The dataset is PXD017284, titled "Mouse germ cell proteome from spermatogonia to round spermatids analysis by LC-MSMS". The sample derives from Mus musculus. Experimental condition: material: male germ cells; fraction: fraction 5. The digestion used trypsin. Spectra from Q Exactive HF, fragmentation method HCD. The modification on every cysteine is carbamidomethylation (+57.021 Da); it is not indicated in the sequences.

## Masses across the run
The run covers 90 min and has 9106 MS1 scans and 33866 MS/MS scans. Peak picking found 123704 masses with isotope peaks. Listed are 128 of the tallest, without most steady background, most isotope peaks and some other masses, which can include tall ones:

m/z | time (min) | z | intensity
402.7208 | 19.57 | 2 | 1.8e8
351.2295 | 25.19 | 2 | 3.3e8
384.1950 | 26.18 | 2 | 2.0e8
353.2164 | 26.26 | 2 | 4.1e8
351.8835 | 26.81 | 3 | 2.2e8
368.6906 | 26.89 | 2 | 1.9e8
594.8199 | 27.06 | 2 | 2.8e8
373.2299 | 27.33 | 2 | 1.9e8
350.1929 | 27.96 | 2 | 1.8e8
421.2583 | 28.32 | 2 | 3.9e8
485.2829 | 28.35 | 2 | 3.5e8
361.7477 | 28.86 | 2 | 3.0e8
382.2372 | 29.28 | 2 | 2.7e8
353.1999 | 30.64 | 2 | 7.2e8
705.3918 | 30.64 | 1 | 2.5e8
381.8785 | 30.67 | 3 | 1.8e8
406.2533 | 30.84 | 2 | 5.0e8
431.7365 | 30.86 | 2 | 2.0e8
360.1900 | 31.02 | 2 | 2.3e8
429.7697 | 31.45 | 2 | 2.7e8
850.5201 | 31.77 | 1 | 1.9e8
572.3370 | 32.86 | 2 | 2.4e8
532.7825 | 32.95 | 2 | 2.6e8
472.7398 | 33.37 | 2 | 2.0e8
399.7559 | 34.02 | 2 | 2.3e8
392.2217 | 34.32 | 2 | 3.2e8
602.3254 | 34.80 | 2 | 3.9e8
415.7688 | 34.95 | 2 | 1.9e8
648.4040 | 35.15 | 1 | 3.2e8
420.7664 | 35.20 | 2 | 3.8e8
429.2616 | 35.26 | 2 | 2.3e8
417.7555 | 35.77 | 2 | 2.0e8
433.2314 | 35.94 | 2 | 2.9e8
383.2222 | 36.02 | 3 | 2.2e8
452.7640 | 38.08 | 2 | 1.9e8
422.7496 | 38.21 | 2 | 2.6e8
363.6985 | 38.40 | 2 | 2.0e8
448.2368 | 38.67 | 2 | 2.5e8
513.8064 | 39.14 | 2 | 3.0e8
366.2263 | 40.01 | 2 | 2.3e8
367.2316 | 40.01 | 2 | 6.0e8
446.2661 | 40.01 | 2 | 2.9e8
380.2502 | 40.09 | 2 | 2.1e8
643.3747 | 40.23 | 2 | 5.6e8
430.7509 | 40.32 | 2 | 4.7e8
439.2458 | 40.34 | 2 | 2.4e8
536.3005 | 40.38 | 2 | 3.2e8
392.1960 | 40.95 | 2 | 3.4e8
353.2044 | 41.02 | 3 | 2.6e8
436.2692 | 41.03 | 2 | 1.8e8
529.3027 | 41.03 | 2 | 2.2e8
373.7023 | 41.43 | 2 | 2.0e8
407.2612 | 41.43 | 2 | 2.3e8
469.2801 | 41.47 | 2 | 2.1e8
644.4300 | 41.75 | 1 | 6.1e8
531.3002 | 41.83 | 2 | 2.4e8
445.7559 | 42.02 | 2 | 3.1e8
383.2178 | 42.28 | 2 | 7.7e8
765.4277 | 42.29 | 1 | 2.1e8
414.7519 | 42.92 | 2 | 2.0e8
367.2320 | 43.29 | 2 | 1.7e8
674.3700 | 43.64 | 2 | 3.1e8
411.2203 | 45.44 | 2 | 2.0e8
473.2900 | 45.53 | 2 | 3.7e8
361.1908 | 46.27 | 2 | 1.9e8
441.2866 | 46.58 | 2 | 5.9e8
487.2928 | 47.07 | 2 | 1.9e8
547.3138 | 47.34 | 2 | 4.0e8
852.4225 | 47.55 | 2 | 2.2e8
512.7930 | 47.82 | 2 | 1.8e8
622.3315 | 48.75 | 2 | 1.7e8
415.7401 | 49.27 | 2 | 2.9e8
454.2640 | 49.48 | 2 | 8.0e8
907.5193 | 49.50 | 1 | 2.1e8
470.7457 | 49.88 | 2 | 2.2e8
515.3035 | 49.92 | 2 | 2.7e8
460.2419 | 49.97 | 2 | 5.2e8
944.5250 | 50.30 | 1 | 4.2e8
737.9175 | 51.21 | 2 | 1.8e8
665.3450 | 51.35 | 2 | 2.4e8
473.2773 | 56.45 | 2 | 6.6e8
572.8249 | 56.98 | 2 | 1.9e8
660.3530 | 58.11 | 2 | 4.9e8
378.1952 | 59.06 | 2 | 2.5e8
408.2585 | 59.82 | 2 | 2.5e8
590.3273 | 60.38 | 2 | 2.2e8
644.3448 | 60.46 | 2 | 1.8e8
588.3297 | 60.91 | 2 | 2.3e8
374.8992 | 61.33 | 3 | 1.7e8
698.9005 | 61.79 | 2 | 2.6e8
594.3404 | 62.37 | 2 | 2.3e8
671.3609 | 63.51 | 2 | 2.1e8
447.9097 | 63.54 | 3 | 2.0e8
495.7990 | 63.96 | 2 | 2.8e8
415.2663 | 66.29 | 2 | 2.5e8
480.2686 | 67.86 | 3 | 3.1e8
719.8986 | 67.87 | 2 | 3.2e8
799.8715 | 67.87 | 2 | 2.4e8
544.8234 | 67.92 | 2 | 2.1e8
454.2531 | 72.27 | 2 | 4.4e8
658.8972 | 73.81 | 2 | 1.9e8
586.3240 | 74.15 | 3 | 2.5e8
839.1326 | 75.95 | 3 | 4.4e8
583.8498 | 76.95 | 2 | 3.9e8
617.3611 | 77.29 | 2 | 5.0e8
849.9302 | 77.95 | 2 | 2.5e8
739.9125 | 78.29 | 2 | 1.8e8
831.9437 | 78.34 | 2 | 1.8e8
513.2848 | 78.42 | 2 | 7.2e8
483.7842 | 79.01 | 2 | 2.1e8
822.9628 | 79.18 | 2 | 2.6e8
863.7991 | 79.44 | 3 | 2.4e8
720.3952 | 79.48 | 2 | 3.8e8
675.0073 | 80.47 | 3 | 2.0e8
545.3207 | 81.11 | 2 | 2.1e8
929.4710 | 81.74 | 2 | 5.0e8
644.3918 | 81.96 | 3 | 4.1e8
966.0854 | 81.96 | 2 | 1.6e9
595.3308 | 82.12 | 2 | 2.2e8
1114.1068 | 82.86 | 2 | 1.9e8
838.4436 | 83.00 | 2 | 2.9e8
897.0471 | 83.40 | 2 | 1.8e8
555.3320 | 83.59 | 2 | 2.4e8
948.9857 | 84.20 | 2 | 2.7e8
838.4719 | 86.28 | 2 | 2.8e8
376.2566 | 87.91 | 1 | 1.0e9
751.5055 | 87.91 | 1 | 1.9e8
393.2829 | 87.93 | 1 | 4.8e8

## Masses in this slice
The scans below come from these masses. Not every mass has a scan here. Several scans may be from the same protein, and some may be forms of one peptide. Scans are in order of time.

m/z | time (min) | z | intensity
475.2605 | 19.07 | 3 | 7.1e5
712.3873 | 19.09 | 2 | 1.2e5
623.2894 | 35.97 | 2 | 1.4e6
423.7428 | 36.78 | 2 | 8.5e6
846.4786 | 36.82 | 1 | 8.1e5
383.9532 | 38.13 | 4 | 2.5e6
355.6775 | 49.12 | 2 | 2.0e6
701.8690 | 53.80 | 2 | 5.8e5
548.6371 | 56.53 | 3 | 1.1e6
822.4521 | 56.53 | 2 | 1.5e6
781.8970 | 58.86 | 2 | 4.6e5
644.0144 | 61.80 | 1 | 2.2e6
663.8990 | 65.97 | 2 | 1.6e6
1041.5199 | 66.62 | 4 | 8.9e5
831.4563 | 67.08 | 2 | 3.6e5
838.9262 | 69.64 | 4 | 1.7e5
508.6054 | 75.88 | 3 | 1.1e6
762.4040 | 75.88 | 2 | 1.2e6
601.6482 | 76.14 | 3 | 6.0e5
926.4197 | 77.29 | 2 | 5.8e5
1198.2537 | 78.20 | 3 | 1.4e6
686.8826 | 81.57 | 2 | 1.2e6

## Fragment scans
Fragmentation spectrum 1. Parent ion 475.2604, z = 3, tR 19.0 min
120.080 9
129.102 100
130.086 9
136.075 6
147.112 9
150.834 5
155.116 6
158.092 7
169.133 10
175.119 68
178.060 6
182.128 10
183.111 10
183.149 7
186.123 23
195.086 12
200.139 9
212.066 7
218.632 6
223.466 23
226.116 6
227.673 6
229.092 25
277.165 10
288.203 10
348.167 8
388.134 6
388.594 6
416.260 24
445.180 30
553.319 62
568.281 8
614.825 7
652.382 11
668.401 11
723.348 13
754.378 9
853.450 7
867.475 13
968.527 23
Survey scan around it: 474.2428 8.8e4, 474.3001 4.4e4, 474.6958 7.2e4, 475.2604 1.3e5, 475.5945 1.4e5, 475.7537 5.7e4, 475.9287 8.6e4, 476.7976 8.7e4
Annotated peaks:
158.092,y1-NH3+
175.119,y1+
226.116,b2-NH3+
277.165,y4++
288.203,y2+
416.260,y3+
553.319,y4+
652.382,y5+
754.378,b7-H2O+
853.450,b8-H2O+
867.475,y7+
968.527,y8+
Sequence: KNNVTSQVHQLR, 99%

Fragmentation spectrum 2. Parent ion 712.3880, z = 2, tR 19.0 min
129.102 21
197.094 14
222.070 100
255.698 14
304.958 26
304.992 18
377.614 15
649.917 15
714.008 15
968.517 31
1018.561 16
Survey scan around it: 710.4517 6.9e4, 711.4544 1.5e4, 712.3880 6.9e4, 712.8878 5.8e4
Annotated peaks:
968.517,y8+
Sequence: KNNVTSQVHQLR, 60%

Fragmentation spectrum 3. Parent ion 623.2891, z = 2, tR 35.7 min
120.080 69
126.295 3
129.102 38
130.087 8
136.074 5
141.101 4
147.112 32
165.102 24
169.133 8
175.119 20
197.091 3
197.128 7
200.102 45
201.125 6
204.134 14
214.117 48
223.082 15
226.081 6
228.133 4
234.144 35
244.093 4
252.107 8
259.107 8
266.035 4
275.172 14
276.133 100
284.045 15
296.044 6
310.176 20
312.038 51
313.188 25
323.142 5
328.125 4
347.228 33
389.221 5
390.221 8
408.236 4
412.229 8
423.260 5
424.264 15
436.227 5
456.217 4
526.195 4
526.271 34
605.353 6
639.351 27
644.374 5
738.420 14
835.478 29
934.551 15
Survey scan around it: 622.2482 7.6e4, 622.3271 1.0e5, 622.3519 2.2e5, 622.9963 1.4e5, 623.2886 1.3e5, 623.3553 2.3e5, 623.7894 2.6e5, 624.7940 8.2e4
Annotated peaks: nothing assigned
Sequence: unidentified

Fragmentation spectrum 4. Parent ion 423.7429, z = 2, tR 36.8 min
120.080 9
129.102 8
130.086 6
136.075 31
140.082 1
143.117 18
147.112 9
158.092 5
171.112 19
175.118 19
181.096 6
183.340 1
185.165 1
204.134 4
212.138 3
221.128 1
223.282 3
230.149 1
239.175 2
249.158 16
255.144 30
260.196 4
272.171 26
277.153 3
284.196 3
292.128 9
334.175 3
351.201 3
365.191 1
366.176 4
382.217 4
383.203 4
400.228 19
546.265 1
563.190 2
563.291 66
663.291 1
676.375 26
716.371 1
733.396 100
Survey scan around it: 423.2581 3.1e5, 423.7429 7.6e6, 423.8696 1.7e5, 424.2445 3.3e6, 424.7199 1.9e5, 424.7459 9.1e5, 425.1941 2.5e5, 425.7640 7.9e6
Annotated peaks:
136.075,immonium Y
143.117,a2+
158.092,y1-NH3+
171.112,b2+
175.118,y1+
249.158,int. LY-CO
255.144,y2-NH3+
272.171,y2+
277.153,int. LY
284.196,b3+
292.128,int. YQ
334.175,int. GLY
382.217,y3-H2O+
383.203,y3-NH3+
400.228,y3+
546.265,y4-NH3+
563.291,y4+
676.375,y5+
716.371,y6-NH3+
733.396,y6+
Sequence: LGLYQPR, 99%

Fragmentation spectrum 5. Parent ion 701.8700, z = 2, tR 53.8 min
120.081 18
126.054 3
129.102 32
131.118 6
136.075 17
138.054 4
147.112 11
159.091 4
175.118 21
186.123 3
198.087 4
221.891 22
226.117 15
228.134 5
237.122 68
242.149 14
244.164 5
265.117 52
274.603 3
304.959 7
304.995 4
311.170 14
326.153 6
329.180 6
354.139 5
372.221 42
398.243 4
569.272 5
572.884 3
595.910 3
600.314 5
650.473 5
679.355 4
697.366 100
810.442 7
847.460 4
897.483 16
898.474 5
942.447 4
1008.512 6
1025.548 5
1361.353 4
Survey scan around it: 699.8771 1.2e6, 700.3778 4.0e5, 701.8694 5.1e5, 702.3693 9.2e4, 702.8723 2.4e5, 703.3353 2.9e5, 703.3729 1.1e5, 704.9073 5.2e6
Annotated peaks:
129.102,y1-H2O+
136.075,immonium Y
147.112,y1+
226.117,int. PQ
237.122,a2+
242.149,int. IQ
265.117,b2+
311.170,int. IQS-H2O
326.153,int. PPM
329.180,int. IQS
372.221,y3+
600.314,y5+
697.366,y6+
810.442,y7+
897.483,y8+
1008.512,y9-NH3+
1025.548,y9+
Sequence: TYIQSLPPMPQK, 99%

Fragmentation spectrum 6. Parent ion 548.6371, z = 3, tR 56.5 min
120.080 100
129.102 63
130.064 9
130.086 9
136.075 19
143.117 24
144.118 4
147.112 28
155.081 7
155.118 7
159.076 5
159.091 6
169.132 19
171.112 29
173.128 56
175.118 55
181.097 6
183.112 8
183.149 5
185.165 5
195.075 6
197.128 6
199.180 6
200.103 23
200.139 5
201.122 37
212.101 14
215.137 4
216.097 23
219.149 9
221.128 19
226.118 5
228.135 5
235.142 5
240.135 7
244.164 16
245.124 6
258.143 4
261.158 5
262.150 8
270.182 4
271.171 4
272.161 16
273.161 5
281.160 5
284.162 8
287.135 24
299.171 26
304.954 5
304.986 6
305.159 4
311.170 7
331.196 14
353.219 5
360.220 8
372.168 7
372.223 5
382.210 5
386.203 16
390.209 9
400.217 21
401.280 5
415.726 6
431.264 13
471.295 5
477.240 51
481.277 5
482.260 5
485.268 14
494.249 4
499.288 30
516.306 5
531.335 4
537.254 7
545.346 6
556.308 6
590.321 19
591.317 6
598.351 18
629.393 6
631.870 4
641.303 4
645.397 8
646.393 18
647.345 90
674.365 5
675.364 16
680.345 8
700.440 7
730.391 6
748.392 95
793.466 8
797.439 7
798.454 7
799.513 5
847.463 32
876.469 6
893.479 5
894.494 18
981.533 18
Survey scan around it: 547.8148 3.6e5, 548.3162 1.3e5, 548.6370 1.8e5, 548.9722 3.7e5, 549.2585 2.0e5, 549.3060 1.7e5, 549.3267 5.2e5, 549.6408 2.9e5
Annotated peaks:
173.128,a2+
175.118,y1+
183.112,b2-H2O+
201.122,b2+
240.135,int. VTG-H2O
245.124,y2-NH3+
258.143,int. VTG
262.150,y2+
270.182,int. AVV
272.161,int. TGI
287.135,int. SQA
299.171,int. QAV
311.170,b3-H2O+
372.223,a4+
382.210,b4-H2O+
386.203,int. SQAV
390.209,y3+
400.217,b4+
477.240,y4+
481.277,b5-H2O+
482.260,b5-NH3+
499.288,b5+
590.321,y5+
598.351,b6+
647.345,y6+
748.392,y7+
797.439,b8+
847.463,y8+
Sequence: ISQAVVAQVTGISQSR, 99%

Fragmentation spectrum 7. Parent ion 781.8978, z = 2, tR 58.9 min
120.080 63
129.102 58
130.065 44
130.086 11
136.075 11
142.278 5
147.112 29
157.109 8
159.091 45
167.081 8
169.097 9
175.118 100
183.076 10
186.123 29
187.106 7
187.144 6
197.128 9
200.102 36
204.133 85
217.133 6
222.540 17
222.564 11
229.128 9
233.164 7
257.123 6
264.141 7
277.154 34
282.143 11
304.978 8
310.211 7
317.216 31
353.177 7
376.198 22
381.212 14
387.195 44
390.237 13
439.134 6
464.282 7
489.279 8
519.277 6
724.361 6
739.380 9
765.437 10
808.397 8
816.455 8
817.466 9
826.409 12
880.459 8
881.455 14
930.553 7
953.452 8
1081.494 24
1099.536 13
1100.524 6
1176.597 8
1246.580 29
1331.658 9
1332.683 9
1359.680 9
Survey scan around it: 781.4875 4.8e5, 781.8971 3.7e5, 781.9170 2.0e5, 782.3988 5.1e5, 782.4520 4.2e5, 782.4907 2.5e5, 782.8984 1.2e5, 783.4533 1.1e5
Annotated peaks:
120.080,immonium F
129.102,y1-H2O+
130.086,y1-NH3+
147.112,y1+
159.091,immonium W
186.123,y2-H2O+
187.106,y2-NH3+
204.133,y2+
282.143,int. PPS
317.216,y3+
387.195,b3+
464.282,y4+
739.380,b7+
808.397,b8-H2O+
826.409,b8+
1081.494,b10-H2O+
1099.536,b10+
1176.597,y11+
1246.580,b11+
1359.680,b12+
Sequence: RTEPPSASWSFLGK, 99%

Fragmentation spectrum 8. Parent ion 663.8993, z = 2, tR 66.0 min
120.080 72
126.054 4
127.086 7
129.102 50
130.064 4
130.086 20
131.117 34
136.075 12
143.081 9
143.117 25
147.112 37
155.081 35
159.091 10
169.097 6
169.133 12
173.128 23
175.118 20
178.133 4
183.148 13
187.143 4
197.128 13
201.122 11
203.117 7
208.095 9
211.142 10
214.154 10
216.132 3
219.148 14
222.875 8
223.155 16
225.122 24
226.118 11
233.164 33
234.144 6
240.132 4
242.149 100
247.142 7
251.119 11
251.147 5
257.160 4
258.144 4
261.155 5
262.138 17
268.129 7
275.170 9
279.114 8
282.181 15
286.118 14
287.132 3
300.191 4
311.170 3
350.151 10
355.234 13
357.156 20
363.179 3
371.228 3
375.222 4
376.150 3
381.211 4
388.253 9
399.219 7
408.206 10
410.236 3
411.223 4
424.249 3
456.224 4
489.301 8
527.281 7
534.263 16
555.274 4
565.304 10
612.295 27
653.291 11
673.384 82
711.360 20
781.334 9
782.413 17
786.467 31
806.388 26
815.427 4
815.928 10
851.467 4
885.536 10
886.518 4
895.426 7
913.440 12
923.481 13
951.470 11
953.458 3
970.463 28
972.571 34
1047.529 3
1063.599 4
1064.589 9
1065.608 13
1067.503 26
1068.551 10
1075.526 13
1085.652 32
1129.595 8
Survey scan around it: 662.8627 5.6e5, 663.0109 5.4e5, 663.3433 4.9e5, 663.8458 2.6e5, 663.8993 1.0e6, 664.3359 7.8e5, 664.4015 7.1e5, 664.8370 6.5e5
Annotated peaks:
129.102,y1-H2O+
130.086,y1-NH3+
147.112,y1+
214.154,a2+
225.122,b2-NH3+
242.149,b2+
257.160,y2-H2O+
258.144,y2-NH3+
275.170,y2+
282.181,int. LSV-H2O
300.191,int. LSV
355.234,b3+
371.228,y3-NH3+
388.253,y3+
399.219,int. LPST
424.249,b4-H2O+
489.301,y4+
527.281,int. PSTLQ
673.384,y6+
786.467,y7+
885.536,y8+
972.571,y9+
1085.652,y10+
Sequence: IQLSVLPSTLQK, 99%
Probable co-eluting peptide: FLPGMAVGFSSSK (2+, m/z 664.34): y2+ 234.144, y4+ 408.206, y5+ 555.274, y6+ 612.295, y7+ 711.360, y9+ 913.440, y10+ 970.463

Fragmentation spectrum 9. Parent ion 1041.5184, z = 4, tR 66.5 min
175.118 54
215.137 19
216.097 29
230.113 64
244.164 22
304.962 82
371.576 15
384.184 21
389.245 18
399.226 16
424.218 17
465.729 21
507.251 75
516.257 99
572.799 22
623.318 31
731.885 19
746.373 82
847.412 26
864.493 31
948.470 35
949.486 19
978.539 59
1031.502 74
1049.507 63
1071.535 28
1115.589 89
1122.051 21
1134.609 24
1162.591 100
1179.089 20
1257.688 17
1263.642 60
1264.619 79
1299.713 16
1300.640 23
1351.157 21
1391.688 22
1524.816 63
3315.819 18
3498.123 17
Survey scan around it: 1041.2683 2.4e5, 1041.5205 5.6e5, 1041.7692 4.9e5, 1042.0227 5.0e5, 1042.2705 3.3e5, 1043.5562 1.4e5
Annotated peaks:
175.118,y1+
215.137,int. TI
216.097,int. TN
230.113,int. TQ
384.184,int. SPQA
389.245,y3+
424.218,b8++
465.729,b9-H2O++
516.257,b10-H2O++
572.799,b11-H2O++
623.318,b12-H2O++
731.885,b14++
746.373,b7+
847.412,b8+
864.493,y7+
948.470,b9+
978.539,y8+
1031.502,b10-H2O+
1049.507,b10+
1071.535,y19++
1115.589,y9+
1122.051,y20++
1134.609,a11+
1162.591,b11+
1179.089,y21++
1263.642,b12+
1264.619,y36+++
1299.713,y11+
1300.640,y24++
1351.157,y25++
1391.688,b13+
1524.816,y13+
Sequence: RTNTSSVTTTITQATATANTAN[+0.9840]TENSPQALHNSQFLLTR, 55%; RTNTSSVTTTITQATATANTANTEN[+0.9840]SPQALHNSQFLLTR, 35%
Too few site-determining ions to place the modification firmly.

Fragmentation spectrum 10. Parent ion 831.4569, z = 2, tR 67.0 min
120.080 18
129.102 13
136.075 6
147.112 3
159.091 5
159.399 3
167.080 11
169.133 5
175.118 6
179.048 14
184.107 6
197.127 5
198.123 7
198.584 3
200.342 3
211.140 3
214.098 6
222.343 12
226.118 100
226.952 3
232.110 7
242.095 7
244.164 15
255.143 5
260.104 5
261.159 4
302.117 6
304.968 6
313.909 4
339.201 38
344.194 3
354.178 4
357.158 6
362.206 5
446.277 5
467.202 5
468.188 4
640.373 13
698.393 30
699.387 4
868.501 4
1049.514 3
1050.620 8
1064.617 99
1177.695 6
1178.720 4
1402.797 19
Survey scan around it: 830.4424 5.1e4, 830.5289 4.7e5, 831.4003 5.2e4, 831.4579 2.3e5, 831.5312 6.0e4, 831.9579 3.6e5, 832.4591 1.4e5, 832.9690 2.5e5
Annotated peaks: nothing assigned
Sequence: none found

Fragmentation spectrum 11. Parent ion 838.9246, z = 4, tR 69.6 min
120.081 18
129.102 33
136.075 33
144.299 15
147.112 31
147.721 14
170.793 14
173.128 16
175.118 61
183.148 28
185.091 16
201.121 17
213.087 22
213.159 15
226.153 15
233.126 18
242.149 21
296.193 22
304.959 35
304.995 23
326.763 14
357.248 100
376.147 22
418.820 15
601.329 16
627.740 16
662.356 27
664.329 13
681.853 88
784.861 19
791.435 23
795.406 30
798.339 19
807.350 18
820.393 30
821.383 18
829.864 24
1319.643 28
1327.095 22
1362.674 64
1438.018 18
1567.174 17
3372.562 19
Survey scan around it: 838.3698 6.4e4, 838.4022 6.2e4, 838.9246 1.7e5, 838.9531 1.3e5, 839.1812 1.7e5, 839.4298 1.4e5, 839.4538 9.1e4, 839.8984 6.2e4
Annotated peaks: nothing assigned
Sequence: unidentified

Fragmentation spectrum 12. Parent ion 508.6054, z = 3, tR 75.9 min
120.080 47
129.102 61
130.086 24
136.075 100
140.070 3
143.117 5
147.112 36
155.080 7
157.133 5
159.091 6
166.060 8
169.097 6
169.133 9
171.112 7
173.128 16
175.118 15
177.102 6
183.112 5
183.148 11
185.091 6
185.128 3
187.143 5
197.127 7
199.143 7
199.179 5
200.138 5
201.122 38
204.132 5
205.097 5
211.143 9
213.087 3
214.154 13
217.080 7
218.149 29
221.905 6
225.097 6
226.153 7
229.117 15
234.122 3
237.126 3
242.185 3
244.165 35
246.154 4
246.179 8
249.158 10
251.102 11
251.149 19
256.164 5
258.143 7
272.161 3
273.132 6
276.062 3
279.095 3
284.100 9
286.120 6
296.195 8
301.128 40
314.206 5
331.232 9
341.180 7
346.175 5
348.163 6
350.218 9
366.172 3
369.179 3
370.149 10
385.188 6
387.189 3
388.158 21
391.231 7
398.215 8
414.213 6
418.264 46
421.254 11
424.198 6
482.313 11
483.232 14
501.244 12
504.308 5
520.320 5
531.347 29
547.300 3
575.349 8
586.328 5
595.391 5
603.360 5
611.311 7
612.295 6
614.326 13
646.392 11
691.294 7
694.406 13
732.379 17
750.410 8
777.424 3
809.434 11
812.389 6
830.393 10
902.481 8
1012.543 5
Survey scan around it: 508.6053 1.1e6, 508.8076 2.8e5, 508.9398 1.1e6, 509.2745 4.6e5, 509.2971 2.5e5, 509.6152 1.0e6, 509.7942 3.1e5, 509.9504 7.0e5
Annotated peaks:
129.102,y1-H2O+
130.086,y1-NH3+
136.075,immonium Y
147.112,y1+
157.133,int. LA-CO
185.128,int. LA
200.138,y2-H2O+
201.122,y2-NH3+
217.080,int. TD
218.149,y2+
225.097,int. HS
251.102,int. DY-CO
272.161,int. SLA
273.132,a2+
279.095,int. DY
301.128,b2+
314.206,y3-NH3+
331.232,y3+
370.149,b3-H2O+
388.158,b3+
418.264,y4+
483.232,b4-H2O+
501.244,b4+
531.347,y5+
586.328,a5+
614.326,b5+
694.406,y6+
809.434,y7+
812.389,b7-H2O+
830.393,b7+
Sequence: YHSLLTDYISLAK, 99%

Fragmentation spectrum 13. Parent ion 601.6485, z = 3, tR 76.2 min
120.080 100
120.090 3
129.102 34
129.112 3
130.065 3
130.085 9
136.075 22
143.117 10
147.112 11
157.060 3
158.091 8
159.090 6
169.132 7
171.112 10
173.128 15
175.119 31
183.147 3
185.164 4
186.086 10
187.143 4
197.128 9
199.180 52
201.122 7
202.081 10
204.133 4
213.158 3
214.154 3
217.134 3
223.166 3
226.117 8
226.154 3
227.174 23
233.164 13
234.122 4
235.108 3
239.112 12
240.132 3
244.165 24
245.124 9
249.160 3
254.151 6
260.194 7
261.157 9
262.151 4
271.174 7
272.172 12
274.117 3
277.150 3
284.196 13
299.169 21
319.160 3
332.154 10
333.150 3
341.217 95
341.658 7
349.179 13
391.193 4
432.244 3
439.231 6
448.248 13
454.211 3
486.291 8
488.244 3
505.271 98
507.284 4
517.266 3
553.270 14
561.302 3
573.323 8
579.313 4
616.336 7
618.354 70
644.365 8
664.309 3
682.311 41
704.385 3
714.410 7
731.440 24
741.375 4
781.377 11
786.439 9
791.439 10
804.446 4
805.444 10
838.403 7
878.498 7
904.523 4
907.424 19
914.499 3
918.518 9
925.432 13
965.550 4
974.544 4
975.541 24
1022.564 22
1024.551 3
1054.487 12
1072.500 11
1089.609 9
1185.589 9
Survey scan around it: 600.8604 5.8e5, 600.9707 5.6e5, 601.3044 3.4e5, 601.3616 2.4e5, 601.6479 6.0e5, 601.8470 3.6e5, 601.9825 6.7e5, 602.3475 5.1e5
Annotated peaks:
120.080,immonium F
129.112,immonium R
143.117,int. IG-CO
158.091,y1-NH3+
171.112,int. IG
173.128,int. SL-CO
175.119,y1+
199.180,int. LI-CO
201.122,int. SL
227.174,int. LI
233.164,int. FL-CO
235.108,int. SF
239.112,b2+
245.124,y2-NH3+
261.157,int. FL
262.151,y2+
284.196,int. LIG
332.154,y3-NH3+
333.150,b6-NH3++
341.658,b6++
349.179,y3+
391.193,b7++
439.231,b4+
448.248,y4+
454.211,b9-H2O++
488.244,y5-NH3+
505.271,y5+
553.270,b5+
618.354,y6+
664.309,b6-H2O+
682.311,b6+
714.410,y7-NH3+
731.440,y7+
781.377,b7+
838.403,b8+
878.498,y8+
907.424,b9-H2O+
925.432,b9+
965.550,y9+
1022.564,y10+
1054.487,b10-H2O+
1072.500,b10+
1185.589,b11+
Sequence: HTSLNEVGSFLIGVSSR, 99%

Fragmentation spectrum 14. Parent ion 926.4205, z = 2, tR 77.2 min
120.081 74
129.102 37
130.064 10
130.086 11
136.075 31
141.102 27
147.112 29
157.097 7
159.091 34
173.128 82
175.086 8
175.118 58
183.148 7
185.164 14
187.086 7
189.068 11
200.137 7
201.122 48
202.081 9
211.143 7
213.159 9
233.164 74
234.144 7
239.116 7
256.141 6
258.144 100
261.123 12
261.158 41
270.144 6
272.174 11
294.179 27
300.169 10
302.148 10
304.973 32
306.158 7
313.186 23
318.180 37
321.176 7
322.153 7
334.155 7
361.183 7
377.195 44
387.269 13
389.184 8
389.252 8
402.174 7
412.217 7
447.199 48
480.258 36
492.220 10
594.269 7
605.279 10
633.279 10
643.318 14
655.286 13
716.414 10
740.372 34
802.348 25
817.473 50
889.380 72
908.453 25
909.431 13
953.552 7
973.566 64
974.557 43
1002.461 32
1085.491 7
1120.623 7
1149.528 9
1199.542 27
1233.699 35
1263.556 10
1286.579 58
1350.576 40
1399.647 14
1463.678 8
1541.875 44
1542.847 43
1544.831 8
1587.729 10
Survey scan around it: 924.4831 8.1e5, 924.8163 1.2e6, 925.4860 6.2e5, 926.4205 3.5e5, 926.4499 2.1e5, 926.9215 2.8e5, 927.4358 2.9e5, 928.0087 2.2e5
Annotated peaks:
120.081,immonium F
136.075,immonium Y
173.128,a2+
175.118,y1+
201.122,b2+
258.144,b3+
377.195,y3+
389.184,b4+
492.220,y4+
655.286,y5+
802.348,y6+
889.380,y7+
1002.461,y8+
1199.542,y10-CH4SO+
1263.556,y10+
1286.579,y11-CH4SO+
1350.576,y11+
1463.678,y12+
1587.729,y14-CH4SO+
Sequence: TVGMLSNM[+15.9949]ISFYDMAR, 99%

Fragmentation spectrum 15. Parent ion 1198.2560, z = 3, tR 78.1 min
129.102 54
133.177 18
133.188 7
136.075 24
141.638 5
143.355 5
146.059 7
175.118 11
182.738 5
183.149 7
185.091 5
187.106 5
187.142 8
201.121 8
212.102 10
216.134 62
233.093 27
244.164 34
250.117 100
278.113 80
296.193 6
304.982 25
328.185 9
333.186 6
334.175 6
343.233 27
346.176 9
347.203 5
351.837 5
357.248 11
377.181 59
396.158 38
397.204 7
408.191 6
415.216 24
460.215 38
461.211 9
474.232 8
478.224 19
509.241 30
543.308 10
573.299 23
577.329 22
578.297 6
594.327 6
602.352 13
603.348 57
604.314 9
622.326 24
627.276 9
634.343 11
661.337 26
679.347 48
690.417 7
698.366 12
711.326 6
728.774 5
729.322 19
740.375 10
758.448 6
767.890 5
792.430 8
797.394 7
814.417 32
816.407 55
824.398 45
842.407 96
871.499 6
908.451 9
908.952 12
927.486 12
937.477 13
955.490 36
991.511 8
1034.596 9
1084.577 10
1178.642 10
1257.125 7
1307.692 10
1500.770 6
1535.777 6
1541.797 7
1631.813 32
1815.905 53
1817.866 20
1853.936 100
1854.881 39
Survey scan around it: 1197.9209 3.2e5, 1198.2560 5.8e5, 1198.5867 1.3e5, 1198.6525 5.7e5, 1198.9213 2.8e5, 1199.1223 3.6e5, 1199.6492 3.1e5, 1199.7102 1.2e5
Annotated peaks:
129.102,y1-H2O+
136.075,immonium Y
187.106,y2-NH3+
201.121,y4-NH3++
250.117,a2+
278.113,b2+
346.176,int. TIM
377.181,b3+
397.204,int. GLEP
460.215,b4-H2O+
461.211,b4-NH3+
478.224,b4+
573.299,b5-H2O+
602.352,y6+
758.448,y7+
767.890,y13++
816.407,y14++
908.451,y16++
908.952,y16++ M+1
1034.596,y9+
1257.125,y23++
1631.813,y14+
1815.905,y16+
1854.881,b17-H2O+
Sequence: NYVTIMQNNPLTSGLEPSPPQCDYIRPSLTGK selected as M+2, 85%

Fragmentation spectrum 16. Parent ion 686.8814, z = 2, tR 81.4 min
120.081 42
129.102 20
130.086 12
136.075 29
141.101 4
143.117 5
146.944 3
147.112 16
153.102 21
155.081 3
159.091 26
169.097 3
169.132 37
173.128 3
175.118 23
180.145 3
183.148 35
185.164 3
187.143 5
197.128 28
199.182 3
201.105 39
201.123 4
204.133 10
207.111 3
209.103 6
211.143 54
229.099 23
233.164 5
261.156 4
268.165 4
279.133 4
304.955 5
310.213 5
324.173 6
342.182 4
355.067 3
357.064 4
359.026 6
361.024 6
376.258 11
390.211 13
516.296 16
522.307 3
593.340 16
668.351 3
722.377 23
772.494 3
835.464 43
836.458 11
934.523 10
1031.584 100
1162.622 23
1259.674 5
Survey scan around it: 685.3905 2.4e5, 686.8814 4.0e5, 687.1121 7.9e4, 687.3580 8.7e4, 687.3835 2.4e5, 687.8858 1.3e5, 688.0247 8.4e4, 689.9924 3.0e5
Annotated peaks:
120.081,immonium F
169.132,int. PV-CO
173.128,int. SI-CO
175.118,y1+
183.148,a2+
197.128,int. PV
201.105,int. PM-CO
201.123,int. SI
211.143,b2+
229.099,int. PM
233.164,int. IF-CO
261.156,int. IF
310.213,int. PVL
324.173,b3-H2O+
342.182,b3+
516.296,y9++
522.307,y4+
593.340,y5+
722.377,y6+
835.464,y7+
934.523,y8+
1031.584,y9+
1162.622,y10+
1259.674,y11+
Sequence: IPMPVLEASIFR, 99%

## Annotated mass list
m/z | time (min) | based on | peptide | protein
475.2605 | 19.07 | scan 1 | KNNVTSQVHQLR | Syne2
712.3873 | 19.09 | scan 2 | KNNVTSQVHQLR (uncertain) | Syne2, if the peptide is right
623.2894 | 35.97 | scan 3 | unknown | -
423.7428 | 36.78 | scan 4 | LGLYQPR | Ddx51
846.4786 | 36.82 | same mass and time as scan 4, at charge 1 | LGLYQPR | Ddx51
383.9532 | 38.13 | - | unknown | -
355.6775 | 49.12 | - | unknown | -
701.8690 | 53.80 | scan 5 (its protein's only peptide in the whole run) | TYIQSLPPMPQK | Mapk11 (rests on one peptide)
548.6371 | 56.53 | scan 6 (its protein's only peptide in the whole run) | ISQAVVAQVTGISQSR | Hmbox1 (rests on one peptide)
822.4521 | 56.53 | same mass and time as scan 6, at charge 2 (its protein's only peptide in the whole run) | ISQAVVAQVTGISQSR | Hmbox1 (rests on one peptide)
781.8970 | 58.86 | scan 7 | RTEPPSASWSFLGK | Syne2
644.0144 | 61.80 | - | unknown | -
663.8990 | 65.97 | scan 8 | IQLSVLPSTLQK | Fanca
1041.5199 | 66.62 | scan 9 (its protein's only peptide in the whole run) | RTNTSSVTTTITQATATANTAN[+0.9840]TENSPQALHNSQFLLTR (site uncertain) | Kcmf1 (rests on one peptide)
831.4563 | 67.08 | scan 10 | unknown | -
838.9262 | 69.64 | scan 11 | unknown | -
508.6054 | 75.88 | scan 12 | YHSLLTDYISLAK | Fanca
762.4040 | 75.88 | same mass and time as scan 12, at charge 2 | YHSLLTDYISLAK | Fanca
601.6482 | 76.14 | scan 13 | HTSLNEVGSFLIGVSSR | Syne2
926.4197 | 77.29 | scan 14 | TVGMLSNM[+15.9949]ISFYDMAR | Atp6v1a
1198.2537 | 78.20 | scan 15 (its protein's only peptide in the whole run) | NYVTIMQNNPLTSGLEPSPPQCDYIRPSLTGK selected as M+2 | Nck1 (rests on one peptide)
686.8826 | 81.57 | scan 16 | IPMPVLEASIFR | Fanca

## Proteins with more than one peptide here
- Scans 1, 7 and 13: 3 peptides of Nesprin-2 (Syne2, Q6ZWQ0). These scans cover residues 627-643, 4120-4133 and 5244-5255 of its 6874 residues. Scan 2 may belong here too.
- Scans 8, 12 and 16: 3 peptides of Fanconi anemia group A protein homolog (Fanca, Q9JL70). These scans cover residues 499-511, 560-571 and 699-710 of its 1439 residues.